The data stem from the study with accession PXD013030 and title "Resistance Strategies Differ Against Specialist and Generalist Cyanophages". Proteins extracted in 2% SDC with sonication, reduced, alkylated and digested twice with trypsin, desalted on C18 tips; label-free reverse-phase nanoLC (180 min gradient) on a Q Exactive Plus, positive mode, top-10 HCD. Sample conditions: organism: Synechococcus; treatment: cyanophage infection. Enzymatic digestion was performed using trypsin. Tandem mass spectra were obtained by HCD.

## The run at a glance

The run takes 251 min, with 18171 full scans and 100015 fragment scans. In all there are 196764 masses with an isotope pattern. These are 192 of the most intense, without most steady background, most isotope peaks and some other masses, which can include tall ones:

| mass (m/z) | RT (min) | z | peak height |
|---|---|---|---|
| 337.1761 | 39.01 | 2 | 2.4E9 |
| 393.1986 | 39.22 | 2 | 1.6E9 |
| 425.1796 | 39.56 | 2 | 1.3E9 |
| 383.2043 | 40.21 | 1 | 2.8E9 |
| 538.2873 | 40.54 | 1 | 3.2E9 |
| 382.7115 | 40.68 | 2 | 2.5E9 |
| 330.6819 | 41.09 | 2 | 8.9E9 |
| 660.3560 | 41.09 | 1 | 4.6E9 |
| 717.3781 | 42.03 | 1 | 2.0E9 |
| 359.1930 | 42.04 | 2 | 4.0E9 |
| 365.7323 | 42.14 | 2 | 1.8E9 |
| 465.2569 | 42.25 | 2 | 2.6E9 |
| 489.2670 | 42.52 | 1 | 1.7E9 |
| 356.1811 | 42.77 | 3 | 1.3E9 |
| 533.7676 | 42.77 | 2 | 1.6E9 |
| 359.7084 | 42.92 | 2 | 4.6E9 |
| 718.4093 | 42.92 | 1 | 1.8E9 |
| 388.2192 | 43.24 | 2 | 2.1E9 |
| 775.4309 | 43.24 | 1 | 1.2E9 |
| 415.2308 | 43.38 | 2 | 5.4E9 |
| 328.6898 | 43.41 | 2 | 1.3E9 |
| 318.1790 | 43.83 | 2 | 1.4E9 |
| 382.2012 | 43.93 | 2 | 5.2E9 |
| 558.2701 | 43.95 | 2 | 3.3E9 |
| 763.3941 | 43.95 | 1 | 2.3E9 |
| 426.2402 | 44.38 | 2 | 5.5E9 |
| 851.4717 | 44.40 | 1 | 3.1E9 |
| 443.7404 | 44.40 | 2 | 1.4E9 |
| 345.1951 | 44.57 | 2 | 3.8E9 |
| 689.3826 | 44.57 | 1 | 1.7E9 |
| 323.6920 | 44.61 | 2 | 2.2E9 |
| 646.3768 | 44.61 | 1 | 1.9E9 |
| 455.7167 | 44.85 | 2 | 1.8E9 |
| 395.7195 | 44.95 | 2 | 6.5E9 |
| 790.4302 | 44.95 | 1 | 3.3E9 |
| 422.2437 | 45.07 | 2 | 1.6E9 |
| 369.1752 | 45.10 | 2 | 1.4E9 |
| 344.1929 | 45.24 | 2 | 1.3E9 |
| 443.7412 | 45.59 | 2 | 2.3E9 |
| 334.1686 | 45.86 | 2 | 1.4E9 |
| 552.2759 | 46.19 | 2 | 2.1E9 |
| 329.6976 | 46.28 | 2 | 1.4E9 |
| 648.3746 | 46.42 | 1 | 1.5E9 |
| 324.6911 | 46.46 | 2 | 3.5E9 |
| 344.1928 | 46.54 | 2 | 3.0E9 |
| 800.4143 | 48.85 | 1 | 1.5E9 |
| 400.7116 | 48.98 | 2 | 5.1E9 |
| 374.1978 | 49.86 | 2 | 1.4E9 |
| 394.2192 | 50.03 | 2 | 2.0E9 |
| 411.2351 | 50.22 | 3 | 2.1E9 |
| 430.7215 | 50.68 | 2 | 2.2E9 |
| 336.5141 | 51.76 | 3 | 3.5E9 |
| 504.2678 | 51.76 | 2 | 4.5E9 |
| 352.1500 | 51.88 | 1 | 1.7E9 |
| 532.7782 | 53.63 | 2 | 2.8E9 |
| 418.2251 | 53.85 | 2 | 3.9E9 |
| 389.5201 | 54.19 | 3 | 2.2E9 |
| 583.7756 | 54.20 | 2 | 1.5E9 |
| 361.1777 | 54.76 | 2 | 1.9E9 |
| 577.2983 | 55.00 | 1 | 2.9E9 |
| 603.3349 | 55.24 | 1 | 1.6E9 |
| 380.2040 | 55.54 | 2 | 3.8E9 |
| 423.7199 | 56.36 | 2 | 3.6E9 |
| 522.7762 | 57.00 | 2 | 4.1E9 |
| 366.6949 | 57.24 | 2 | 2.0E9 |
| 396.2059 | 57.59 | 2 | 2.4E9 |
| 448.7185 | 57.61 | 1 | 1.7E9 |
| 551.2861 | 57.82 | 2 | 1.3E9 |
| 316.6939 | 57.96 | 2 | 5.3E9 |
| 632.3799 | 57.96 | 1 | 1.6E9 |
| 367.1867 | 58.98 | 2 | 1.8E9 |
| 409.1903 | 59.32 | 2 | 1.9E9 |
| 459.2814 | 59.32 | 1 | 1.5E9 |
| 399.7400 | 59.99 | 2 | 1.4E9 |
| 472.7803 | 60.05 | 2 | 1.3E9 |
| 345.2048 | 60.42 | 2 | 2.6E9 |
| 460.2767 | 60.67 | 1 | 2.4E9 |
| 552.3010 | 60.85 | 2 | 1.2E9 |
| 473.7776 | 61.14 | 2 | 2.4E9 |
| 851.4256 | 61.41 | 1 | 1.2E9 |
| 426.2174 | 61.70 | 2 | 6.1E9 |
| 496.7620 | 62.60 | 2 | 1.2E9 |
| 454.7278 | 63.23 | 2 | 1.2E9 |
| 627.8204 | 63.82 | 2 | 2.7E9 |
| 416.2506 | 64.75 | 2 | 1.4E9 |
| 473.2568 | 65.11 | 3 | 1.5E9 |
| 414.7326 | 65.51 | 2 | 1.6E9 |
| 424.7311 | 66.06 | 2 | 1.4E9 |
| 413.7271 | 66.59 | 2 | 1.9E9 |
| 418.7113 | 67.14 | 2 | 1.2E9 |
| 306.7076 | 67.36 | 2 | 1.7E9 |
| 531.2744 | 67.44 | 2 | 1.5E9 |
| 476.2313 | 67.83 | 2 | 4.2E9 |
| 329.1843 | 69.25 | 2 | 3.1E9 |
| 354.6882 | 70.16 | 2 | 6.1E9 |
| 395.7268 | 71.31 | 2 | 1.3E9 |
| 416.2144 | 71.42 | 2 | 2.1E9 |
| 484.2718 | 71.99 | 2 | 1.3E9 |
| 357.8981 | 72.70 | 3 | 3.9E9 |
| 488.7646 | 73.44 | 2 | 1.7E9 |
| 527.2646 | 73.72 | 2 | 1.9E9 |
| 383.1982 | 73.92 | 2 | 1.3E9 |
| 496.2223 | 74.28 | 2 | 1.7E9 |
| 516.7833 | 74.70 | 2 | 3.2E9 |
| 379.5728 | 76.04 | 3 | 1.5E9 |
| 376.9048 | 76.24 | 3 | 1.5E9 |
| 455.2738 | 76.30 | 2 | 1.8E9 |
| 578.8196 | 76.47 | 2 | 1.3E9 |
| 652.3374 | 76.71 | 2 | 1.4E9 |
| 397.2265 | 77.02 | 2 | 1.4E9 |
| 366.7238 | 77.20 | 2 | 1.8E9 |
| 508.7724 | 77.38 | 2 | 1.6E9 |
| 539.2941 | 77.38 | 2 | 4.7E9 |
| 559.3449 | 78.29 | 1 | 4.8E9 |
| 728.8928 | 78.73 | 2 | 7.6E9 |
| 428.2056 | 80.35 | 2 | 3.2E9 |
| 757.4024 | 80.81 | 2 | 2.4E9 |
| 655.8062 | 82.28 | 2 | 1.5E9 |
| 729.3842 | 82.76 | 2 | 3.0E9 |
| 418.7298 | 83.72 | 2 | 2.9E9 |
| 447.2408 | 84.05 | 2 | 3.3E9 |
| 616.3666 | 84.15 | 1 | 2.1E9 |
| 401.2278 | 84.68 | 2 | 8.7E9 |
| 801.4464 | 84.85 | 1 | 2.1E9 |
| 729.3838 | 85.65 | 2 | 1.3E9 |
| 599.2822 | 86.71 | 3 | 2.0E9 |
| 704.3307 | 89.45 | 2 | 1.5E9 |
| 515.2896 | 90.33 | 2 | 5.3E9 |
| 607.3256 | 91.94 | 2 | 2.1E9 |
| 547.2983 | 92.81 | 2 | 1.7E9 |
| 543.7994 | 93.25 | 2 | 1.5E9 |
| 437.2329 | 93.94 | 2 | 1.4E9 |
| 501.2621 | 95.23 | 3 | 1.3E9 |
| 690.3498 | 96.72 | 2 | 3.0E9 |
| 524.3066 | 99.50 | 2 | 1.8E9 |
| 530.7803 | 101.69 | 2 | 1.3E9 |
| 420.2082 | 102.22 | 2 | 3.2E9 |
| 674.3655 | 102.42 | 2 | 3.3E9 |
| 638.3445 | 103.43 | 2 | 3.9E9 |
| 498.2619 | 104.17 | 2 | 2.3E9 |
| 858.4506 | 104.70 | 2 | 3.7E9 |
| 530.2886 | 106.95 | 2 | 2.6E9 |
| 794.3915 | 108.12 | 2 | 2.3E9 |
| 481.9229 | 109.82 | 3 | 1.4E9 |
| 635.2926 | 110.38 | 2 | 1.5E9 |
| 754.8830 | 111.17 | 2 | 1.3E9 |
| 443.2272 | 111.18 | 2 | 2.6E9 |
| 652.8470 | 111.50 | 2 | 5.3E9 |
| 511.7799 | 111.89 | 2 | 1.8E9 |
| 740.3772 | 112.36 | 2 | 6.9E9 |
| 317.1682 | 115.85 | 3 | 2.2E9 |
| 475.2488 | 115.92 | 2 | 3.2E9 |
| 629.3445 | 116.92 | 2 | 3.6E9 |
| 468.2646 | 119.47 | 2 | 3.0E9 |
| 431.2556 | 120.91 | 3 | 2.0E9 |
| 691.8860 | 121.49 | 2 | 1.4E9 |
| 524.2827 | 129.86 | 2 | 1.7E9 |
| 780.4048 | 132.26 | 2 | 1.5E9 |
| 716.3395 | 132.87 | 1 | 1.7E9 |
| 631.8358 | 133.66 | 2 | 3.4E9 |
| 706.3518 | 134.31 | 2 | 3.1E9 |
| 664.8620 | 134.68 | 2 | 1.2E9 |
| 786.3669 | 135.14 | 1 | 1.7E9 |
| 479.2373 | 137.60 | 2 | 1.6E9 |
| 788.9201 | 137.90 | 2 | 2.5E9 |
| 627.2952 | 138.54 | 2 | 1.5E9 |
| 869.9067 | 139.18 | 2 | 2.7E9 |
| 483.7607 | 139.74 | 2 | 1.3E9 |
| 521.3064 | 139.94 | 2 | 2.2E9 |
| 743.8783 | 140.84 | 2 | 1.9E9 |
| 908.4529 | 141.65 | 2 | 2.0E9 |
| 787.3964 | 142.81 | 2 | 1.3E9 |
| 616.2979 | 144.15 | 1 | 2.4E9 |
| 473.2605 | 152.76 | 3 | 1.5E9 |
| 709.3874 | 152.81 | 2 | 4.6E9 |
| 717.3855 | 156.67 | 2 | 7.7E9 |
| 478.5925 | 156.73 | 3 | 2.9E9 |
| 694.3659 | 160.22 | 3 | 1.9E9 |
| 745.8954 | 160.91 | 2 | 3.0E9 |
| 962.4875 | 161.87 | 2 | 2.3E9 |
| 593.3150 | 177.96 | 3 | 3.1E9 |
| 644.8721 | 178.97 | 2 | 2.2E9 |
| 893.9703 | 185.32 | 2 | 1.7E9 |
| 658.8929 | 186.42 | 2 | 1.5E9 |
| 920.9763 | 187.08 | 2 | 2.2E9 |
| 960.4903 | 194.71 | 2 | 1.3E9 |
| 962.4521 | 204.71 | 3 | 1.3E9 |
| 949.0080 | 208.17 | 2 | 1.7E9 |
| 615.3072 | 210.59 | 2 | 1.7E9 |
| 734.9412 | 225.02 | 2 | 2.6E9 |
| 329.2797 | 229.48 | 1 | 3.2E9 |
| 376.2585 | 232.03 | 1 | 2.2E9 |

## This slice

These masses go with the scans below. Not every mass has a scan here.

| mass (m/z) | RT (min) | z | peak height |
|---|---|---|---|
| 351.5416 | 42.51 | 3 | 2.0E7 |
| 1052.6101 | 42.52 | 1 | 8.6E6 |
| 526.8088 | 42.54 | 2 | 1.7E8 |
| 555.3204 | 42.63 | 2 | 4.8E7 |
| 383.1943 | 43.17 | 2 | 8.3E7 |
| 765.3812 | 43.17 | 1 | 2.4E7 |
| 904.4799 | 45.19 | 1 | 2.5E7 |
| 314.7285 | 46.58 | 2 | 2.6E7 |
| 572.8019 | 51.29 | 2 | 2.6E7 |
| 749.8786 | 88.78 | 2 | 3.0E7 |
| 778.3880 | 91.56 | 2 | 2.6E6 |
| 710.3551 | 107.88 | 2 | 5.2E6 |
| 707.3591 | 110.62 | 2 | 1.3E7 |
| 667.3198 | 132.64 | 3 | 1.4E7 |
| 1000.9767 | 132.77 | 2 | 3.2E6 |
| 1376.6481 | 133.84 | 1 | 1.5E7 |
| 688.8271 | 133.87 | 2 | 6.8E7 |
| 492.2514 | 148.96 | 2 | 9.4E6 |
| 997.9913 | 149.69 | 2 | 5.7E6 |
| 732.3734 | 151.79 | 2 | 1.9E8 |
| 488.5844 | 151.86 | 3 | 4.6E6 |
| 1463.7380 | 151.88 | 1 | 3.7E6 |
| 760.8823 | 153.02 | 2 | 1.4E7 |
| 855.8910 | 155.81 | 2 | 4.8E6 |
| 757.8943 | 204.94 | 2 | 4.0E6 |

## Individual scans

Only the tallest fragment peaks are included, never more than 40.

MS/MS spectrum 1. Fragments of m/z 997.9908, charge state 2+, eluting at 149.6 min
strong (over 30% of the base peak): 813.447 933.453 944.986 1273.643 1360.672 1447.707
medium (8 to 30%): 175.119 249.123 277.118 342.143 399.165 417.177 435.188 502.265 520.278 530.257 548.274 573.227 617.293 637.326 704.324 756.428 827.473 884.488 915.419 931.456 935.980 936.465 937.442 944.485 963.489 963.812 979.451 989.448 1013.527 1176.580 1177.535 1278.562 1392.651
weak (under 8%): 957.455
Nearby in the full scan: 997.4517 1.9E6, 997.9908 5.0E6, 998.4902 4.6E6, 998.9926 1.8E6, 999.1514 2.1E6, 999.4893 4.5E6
Peptide call: EFTGISSPYEAPQAAE(+57.02)LK (prob. 45%); EFTGISSPYE(+57.02)APQAAELK (prob. 5%); something else (prob. 50%)
Ion assignments (first sequence):
| m/z | ion |
|---|---|
| 249.123 | a2 |
| 277.118 | b2 |
| 417.177 | b4-H2O |
| 435.188 | b4 |
| 520.278 | a5 |
| 530.257 | b5-H2O |
| 548.274 | b5 |
| 617.293 | b6-H2O |
| 637.326 | y11++ |
| 704.324 | b7-H2O |
| 813.447 | y7 |
| 884.488 | y8 |
| 1013.527 | y9 |
| 1176.580 | y10 |
| 1273.643 | y11 |
| 1360.672 | y12 |
| 1447.707 | y13 |

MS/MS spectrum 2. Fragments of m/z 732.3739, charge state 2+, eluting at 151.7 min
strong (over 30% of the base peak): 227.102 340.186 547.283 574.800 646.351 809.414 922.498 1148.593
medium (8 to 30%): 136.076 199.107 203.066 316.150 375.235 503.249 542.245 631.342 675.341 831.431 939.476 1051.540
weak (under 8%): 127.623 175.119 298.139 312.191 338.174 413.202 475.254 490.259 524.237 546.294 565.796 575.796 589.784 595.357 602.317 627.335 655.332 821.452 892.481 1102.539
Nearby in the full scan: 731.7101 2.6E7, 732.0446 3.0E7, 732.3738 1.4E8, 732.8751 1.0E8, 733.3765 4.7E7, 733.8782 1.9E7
Peptide call: SDLPEIYVGDTVR (prob. 99%)
Ion assignments:
| m/z | ion |
|---|---|
| 136.076 | imm Y |
| 175.119 | y1 |
| 199.107 | int. PE-CO |
| 203.066 | b2 |
| 227.102 | int. PE |
| 298.139 | b3-H2O |
| 316.150 | b3 |
| 340.186 | int. LPE |
| 375.235 | y3 |
| 413.202 | b4 |
| 490.259 | y4 |
| 503.249 | int. PEIY |
| 524.237 | b5-H2O |
| 542.245 | b5 |
| 547.283 | y5 |
| 565.796 | y10-H2O++ |
| 574.800 | y10++ |
| 602.317 | int. PEIYV |
| 627.335 | a6 |
| 631.342 | y11++ |
| 646.351 | y6 |
| 655.332 | b6 |
| 809.414 | y7 |
| 922.498 | y8 |
| 1051.540 | y9 |
| 1148.593 | y10 |

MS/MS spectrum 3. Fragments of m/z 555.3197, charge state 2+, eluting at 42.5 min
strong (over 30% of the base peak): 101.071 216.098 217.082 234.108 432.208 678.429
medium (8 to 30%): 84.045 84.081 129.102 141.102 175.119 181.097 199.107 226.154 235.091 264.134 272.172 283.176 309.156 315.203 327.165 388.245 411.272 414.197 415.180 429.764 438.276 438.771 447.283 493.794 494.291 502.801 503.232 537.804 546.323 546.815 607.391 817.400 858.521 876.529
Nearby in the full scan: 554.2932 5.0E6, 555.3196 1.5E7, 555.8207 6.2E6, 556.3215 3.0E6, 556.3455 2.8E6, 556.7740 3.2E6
Peptide call: KPK(+57.02)PVAPTQS (prob. 65%); something else (prob. 35%)
Ion assignments:
| m/z | ion |
|---|---|
| 84.045 | imm Q-NH3 |
| 84.081 | imm K-NH3 |
| 101.071 | imm Q |
| 181.097 | int. PT-H2O |
| 199.107 | int. PT |
| 216.098 | y2-H2O |
| 217.082 | y2-NH3 |
| 226.154 | b2 |
| 234.108 | y2 |
| 283.176 | int. PK(+57.02) |
| 309.156 | int. PTQ-H2O |
| 327.165 | int. PTQ |
| 388.245 | b7++ |
| 411.272 | b3 |
| 414.197 | y4-H2O |
| 415.180 | y4-NH3 |
| 429.764 | b8-H2O++ |
| 432.208 | y4 |
| 438.771 | b8++ |
| 493.794 | b9-H2O++ |
| 502.801 | b9++ |
| 607.391 | b5 |
| 678.429 | b6 |
| 858.521 | b8-H2O |
| 876.529 | b8 |

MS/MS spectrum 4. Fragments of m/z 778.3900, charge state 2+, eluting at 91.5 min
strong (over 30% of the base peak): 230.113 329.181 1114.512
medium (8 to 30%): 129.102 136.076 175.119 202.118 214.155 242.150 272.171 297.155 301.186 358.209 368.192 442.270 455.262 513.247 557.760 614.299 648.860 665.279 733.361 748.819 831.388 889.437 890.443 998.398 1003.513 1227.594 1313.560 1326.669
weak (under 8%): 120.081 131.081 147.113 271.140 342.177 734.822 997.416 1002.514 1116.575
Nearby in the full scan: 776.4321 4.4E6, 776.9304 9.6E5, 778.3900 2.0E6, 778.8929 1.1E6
Peptide call: (+57.02)-TAVLPGESPQSAADR (prob. 35%); something else (prob. 65%)
Ion assignments:
| m/z | ion |
|---|---|
| 131.081 | a1 |
| 175.119 | y1 |
| 202.118 | a2 |
| 230.113 | b2 |
| 301.186 | a3 |
| 329.181 | b3 |
| 442.270 | b4 |
| 557.760 | y11++ |
| 614.299 | y12++ |
| 831.388 | y8 |
| 1114.512 | y11 |
| 1227.594 | y12 |
| 1326.669 | y13 |

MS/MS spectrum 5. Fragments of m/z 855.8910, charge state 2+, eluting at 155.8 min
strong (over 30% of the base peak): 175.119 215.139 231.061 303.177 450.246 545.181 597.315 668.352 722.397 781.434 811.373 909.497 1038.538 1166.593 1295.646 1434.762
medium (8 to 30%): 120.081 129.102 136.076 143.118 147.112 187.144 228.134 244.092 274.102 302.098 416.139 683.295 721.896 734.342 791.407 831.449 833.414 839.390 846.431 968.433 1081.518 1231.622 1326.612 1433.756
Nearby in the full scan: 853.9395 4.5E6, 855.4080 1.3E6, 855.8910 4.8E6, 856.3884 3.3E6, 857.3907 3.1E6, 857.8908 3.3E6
Peptide call: DDANEQEQLAFFQR (prob. 99%)
Ion assignments:
| m/z | ion |
|---|---|
| 120.081 | imm F |
| 175.119 | y1 |
| 231.061 | b2 |
| 244.092 | int. NE |
| 274.102 | a3 |
| 302.098 | b3 |
| 303.177 | y2 |
| 416.139 | b4 |
| 450.246 | y3 |
| 545.181 | b5 |
| 597.315 | y4 |
| 668.352 | y5 |
| 781.434 | y6 |
| 909.497 | y7 |
| 1038.538 | y8 |
| 1166.593 | y9 |
| 1295.646 | y10 |

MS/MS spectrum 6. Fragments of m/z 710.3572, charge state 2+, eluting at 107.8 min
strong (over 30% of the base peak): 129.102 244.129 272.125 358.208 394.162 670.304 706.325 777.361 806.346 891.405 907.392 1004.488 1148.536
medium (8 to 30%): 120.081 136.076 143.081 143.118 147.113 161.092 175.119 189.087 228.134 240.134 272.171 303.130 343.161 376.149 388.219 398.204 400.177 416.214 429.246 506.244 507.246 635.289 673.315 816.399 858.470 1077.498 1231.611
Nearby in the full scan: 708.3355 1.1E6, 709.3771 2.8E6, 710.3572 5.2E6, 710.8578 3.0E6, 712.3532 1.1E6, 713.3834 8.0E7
Peptide call: STGGLLNAAETEEK (prob. 90%)
Ion assignments:
| m/z | ion |
|---|---|
| 129.102 | y1-H2O |
| 147.113 | y1 |
| 161.092 | a2 |
| 189.087 | b2 |
| 228.134 | int. GGL |
| 272.125 | int. AAE |
| 303.130 | b4 |
| 388.219 | a5 |
| 398.204 | b5-H2O |
| 416.214 | b5 |
| 506.244 | y4 |
| 635.289 | y5 |
| 706.325 | y6 |
| 777.361 | y7 |
| 891.405 | y8 |
| 1004.488 | y9 |
| 1231.611 | y12 |

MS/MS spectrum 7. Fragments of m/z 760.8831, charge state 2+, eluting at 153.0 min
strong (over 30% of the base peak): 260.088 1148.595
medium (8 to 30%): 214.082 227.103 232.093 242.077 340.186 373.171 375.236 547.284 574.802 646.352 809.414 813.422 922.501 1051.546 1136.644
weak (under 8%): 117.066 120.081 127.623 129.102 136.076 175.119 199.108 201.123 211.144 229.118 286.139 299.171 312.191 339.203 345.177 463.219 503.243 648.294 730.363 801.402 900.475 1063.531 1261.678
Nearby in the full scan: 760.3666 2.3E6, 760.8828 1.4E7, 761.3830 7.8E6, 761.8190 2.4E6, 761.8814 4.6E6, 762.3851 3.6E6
Compared with scan 2, the neutral mass is about 57.02 Da heavier. Recurring here: that scan's y3, y5, y6, y7, y8, y9, y10 and y10++. Moved by the same mass: that scan's b2 to 260.088, b3 to 373.171.
Peptide call: (+57.02)-SDLPEIYVGDTVR (prob. 65%); SD(+57.02)LPEIYVGDTVR (prob. 5%); something else (prob. 30%)
Ion assignments (first sequence):
| m/z | ion |
|---|---|
| 117.066 | a1 |
| 136.076 | imm Y |
| 175.119 | y1 |
| 199.108 | int. PE-CO |
| 201.123 | int. TV |
| 211.144 | int. LP |
| 227.103 | int. PE |
| 229.118 | int. DL |
| 232.093 | a2 |
| 242.077 | b2-H2O |
| 260.088 | b2 |
| 340.186 | int. LPE |
| 345.177 | a3 |
| 373.171 | b3 |
| 375.236 | y3 |
| 547.284 | y5 |
| 574.802 | y10++ |
| 646.352 | y6 |
| 809.414 | y7 |
| 922.501 | y8 |
| 1051.546 | y9 |
| 1148.595 | y10 |
| 1261.678 | y11 |

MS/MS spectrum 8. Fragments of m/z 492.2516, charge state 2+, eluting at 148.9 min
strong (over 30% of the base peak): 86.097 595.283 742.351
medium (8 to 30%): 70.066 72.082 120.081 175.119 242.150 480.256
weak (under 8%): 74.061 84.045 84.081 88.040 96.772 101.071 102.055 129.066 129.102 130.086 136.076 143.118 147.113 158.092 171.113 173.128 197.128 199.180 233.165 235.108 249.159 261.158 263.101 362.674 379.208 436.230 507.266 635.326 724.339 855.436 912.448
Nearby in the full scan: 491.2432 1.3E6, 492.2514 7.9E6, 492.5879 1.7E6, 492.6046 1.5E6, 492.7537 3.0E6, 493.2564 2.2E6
Peptide call: AGLFDTGFR (prob. 99%)
Ion assignments:
| m/z | ion |
|---|---|
| 74.061 | imm T |
| 86.097 | imm L/I |
| 88.040 | imm D |
| 101.071 | a2 |
| 120.081 | imm F |
| 129.066 | b2 |
| 143.118 | int. GL-CO |
| 158.092 | y1-NH3 |
| 171.113 | int. GL |
| 175.119 | y1 |
| 233.165 | int. LF-CO |
| 235.108 | int. FD-CO |
| 242.150 | b3 |
| 261.158 | int. LF |
| 263.101 | int. FD |
| 362.674 | y6-H2O++ |
| 379.208 | y3 |
| 480.256 | y4 |
| 595.283 | y5 |
| 724.339 | y6-H2O |
| 742.351 | y6 |
| 855.436 | y7 |
| 912.448 | y8 |

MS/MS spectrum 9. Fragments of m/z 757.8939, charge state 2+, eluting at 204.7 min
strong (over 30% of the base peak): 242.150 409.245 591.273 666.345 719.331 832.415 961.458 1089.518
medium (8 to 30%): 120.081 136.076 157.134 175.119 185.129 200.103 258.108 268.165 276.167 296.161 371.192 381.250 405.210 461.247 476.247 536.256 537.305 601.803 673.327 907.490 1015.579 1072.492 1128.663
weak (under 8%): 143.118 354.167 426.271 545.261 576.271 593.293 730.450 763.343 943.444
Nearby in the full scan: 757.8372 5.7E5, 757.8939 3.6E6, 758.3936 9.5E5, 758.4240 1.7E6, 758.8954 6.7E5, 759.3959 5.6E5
Peptide call: QAILQELQDAETR (prob. 99%)
Ion assignments:
| m/z | ion |
|---|---|
| 157.134 | int. AI-CO |
| 175.119 | y1 |
| 185.129 | int. AI |
| 200.103 | b2 |
| 242.150 | int. LQ |
| 258.108 | int. QE |
| 276.167 | y2 |
| 296.161 | b3-NH3 |
| 371.192 | int. LQE |
| 405.210 | y3 |
| 409.245 | b4-NH3 |
| 426.271 | b4 |
| 476.247 | y4 |
| 536.256 | y9-H2O++ |
| 537.305 | b5-NH3 |
| 545.261 | y9++ |
| 591.273 | y5 |
| 593.293 | y10-NH3++ |
| 601.803 | y10++ |
| 666.345 | b6-NH3 |
| 719.331 | y6 |
| 832.415 | y7 |
| 907.490 | b8-NH3 |
| 943.444 | y8-H2O |
| 961.458 | y8 |
| 1072.492 | y9-NH3 |
| 1089.518 | y9 |

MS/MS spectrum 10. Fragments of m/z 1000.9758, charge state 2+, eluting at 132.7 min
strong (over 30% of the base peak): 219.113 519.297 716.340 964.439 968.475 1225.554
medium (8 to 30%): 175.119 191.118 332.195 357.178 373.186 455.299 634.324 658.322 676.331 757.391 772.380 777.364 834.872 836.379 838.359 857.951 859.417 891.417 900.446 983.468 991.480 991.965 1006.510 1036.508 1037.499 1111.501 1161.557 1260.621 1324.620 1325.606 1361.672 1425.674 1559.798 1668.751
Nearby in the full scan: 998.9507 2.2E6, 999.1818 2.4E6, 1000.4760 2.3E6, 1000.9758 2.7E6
Peptide call: AFIDQTVNFGASDDPM(+15.99)KK with an M+1 precursor (prob. 95%)
Ion assignments:
| m/z | ion |
|---|---|
| 191.118 | a2 |
| 219.113 | b2 |
| 332.195 | b3 |
| 357.178 | int. IDQ |
| 455.299 | y4-CH4SO |
| 519.297 | y4 |
| 634.324 | y5 |
| 658.322 | b6-H2O |
| 676.331 | b6 |
| 757.391 | b7-H2O |
| 772.380 | y7-CH4SO |
| 777.364 | y14++ |
| 834.872 | y15++ |
| 836.379 | y7 |
| 859.417 | y16-CH4SO++ |
| 891.417 | y16++ |
| 900.446 | y9-CH4SO |
| 964.439 | y9 |
| 968.475 | precursor-CH4SO++ |
| 991.480 | precursor-H2O++ |
| 991.965 | precursor-NH3++ |
| 1036.508 | b9 |
| 1111.501 | y10 |
| 1161.557 | y11-CH4SO |
| 1225.554 | y11 |
| 1260.621 | y12-CH4SO |
| 1324.620 | y12 |
| 1361.672 | y13-CH4SO |
| 1425.674 | y13 |
| 1668.751 | y15 |

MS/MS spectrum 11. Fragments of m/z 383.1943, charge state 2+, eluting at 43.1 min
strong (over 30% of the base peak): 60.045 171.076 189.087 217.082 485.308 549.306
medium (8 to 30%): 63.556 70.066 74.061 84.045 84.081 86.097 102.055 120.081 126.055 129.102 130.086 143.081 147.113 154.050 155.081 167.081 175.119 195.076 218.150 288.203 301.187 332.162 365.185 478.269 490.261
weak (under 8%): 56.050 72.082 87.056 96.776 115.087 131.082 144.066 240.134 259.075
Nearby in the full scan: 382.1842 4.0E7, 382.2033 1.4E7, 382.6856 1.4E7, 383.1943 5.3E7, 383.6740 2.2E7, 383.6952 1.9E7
Peptide call: SEAIM(+15.99)AK (prob. 99%)
Ion assignments:
| m/z | ion |
|---|---|
| 60.045 | a1 |
| 84.045 | imm E-H2O |
| 84.081 | imm K-NH3 |
| 86.097 | imm L/I |
| 102.055 | imm E |
| 129.102 | y1-H2O |
| 130.086 | y1-NH3 |
| 147.113 | y1 |
| 189.087 | a2 |
| 217.082 | b2 |
| 218.150 | y2 |
| 301.187 | y3-CH4SO |
| 332.162 | int. AIM(+15.99) |
| 365.185 | y3 |
| 478.269 | y4 |
| 485.308 | y5-CH4SO |
| 549.306 | y5 |

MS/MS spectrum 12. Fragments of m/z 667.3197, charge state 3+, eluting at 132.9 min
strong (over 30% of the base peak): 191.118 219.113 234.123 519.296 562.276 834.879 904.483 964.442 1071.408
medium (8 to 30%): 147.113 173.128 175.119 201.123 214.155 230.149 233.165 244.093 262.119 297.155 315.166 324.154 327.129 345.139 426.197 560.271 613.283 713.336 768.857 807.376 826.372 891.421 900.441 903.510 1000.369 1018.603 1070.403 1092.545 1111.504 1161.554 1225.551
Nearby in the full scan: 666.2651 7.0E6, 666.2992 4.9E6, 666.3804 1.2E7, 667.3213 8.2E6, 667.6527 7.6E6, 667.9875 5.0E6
Peptide call: AFIDQTVNFGASDDPM(+15.99)KK (prob. 90%)
Ion assignments:
| m/z | ion |
|---|---|
| 147.113 | y1 |
| 173.128 | int. TV-CO |
| 191.118 | a2 |
| 201.123 | int. TV |
| 219.113 | b2 |
| 234.123 | int. NF-CO |
| 244.093 | int. DQ |
| 262.119 | int. NF |
| 297.155 | int. TVN-H2O |
| 315.166 | int. TVN |
| 327.129 | int. DQT-H2O |
| 345.139 | int. DQT |
| 519.296 | y4 |
| 613.283 | y11++ |
| 713.336 | y13++ |
| 768.857 | y14-NH3++ |
| 826.372 | y15-NH3++ |
| 834.879 | y15++ |
| 891.421 | y16++ |
| 900.441 | y9-CH4SO |
| 964.442 | y9 |
| 1111.504 | y10 |
| 1161.554 | y11-CH4SO |
| 1225.551 | y11 |

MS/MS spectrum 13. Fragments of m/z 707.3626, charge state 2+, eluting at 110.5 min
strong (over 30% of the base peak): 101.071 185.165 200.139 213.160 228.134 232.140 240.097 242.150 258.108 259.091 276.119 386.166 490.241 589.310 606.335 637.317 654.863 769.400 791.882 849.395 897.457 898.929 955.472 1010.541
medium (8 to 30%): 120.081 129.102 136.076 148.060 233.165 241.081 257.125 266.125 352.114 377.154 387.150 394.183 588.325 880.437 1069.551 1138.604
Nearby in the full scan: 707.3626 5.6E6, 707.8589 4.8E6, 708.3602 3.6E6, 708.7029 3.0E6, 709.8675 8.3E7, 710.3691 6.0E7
Peptide call: QHQLVYGALQQE (prob. 99%)
Ion assignments:
| m/z | ion |
|---|---|
| 101.071 | a1 |
| 136.076 | imm Y |
| 148.060 | y1 |
| 185.165 | int. LV-CO |
| 213.160 | int. LV |
| 242.150 | int. QL |
| 257.125 | int. QQ |
| 258.108 | y2-H2O |
| 259.091 | y2-NH3 |
| 266.125 | b2 |
| 276.119 | y2 |
| 377.154 | b3-NH3 |
| 386.166 | y3-H2O |
| 387.150 | y3-NH3 |
| 394.183 | b3 |
| 490.241 | b4-NH3 |
| 588.325 | b5-H2O |
| 589.310 | b5-NH3 |
| 606.335 | b5 |
| 769.400 | b6 |
| 880.437 | b8-NH3 |
| 897.457 | b8 |
| 1010.541 | b9 |
| 1138.604 | b10 |

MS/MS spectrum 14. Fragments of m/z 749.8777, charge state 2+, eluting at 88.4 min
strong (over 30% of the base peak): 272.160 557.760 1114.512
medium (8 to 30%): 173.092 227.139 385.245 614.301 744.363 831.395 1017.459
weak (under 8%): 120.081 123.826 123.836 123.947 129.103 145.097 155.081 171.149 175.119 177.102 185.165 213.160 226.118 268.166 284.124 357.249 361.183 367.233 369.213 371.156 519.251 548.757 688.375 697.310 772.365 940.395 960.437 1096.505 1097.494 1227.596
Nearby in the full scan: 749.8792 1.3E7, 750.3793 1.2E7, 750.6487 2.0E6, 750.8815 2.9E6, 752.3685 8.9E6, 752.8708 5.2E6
Peptide call: TAVLPGESPQSAADR (prob. 99%)
Ion assignments:
| m/z | ion |
|---|---|
| 145.097 | a2 |
| 155.081 | b2-H2O |
| 173.092 | b2 |
| 175.119 | y1 |
| 185.165 | int. VL-CO |
| 213.160 | int. VL |
| 226.118 | int. PQ |
| 268.166 | int. LPG |
| 272.160 | b3 |
| 284.124 | int. PGE |
| 357.249 | a4 |
| 361.183 | y3 |
| 367.233 | b4-H2O |
| 371.156 | int. PGES |
| 385.245 | b4 |
| 519.251 | y5 |
| 548.757 | y11-H2O++ |
| 557.760 | y11++ |
| 614.301 | y12++ |
| 744.363 | y7 |
| 831.395 | y8 |
| 960.437 | y9 |
| 1017.459 | y10 |
| 1096.505 | y11-H2O |
| 1097.494 | y11-NH3 |
| 1114.512 | y11 |
| 1227.596 | y12 |

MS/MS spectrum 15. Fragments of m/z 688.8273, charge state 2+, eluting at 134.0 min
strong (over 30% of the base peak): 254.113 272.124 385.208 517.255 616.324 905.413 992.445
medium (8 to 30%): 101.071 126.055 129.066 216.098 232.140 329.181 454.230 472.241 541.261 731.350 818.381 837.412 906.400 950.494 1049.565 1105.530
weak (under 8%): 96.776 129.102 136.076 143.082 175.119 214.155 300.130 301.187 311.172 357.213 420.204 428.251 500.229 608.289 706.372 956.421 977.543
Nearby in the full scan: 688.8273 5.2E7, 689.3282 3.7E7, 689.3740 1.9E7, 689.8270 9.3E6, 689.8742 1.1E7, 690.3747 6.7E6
Peptide call: (+42.01)-TQLSSSDVPGMGR (prob. 99%)
Ion assignments:
| m/z | ion |
|---|---|
| 101.071 | imm Q |
| 175.119 | y1 |
| 232.140 | y2 |
| 254.113 | b2-H2O |
| 272.124 | b2 |
| 357.213 | a3 |
| 385.208 | b3 |
| 420.204 | y4 |
| 454.230 | b4-H2O |
| 472.241 | b4 |
| 500.229 | y5-NH3 |
| 517.255 | y5 |
| 541.261 | b5-H2O |
| 608.289 | y12-H2O++ |
| 616.324 | y6 |
| 731.350 | y7 |
| 818.381 | y8 |
| 905.413 | y9 |
| 992.445 | y10 |
| 1105.530 | y11 |
Probable second peptide in the scan: NTLVIMTSNIGSK (2+, m/z 689.38): b2 216.098, b3 329.181, b4 428.251, y7 706.372, y8 837.412, y9 950.494, y10 1049.565

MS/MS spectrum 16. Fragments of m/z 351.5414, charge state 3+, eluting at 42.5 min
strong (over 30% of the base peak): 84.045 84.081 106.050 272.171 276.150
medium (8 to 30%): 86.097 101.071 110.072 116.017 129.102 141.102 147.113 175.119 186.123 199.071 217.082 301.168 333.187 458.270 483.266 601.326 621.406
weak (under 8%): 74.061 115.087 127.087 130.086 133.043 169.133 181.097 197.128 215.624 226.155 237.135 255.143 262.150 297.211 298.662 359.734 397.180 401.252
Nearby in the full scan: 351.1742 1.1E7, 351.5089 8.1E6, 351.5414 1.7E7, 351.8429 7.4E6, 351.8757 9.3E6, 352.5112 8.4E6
Peptide call: KPKPVAPTQS (prob. 90%)
Ion assignments:
| m/z | ion |
|---|---|
| 74.061 | imm T |
| 84.045 | imm Q-NH3 |
| 84.081 | imm K-NH3 |
| 101.071 | imm Q |
| 106.050 | y1 |
| 217.082 | y2-NH3 |
| 226.155 | b2 |
| 359.734 | b7++ |
| 401.252 | b8-H2O++ |
| 621.406 | b6 |

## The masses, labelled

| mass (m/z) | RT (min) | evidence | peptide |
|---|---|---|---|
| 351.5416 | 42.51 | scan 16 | KPKPVAPTQS |
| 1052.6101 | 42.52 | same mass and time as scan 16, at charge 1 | KPKPVAPTQS |
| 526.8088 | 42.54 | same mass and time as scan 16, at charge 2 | KPKPVAPTQS |
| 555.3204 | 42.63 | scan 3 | KPK(+57.02)PVAPTQS (uncertain) |
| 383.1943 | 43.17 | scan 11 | SEAIM(+15.99)AK |
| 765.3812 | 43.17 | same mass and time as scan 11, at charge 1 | SEAIM(+15.99)AK |
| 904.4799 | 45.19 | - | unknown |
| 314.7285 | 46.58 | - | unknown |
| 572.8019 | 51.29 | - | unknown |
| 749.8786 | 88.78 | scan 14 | TAVLPGESPQSAADR |
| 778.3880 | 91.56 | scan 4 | (+57.02)-TAVLPGESPQSAADR (only a guess) |
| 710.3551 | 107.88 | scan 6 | STGGLLNAAETEEK |
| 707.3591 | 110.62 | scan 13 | QHQLVYGALQQE |
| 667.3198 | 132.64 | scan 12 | AFIDQTVNFGASDDPM(+15.99)KK |
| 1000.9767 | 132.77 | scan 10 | AFIDQTVNFGASDDPM(+15.99)KK with an M+1 precursor |
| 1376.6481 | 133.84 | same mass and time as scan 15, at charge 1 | (+42.01)-TQLSSSDVPGMGR |
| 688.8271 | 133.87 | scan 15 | (+42.01)-TQLSSSDVPGMGR |
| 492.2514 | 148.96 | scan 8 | AGLFDTGFR |
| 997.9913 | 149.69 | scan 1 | EFTGISSPYEAPQAAE(+57.02)LK (only a guess) |
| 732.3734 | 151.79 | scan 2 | SDLPEIYVGDTVR |
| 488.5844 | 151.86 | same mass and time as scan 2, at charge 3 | SDLPEIYVGDTVR |
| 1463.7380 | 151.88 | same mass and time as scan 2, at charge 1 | SDLPEIYVGDTVR |
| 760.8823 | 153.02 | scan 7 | (+57.02)-SDLPEIYVGDTVR (uncertain) |
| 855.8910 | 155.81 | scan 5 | DDANEQEQLAFFQR |
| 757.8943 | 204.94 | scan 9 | QAILQELQDAETR |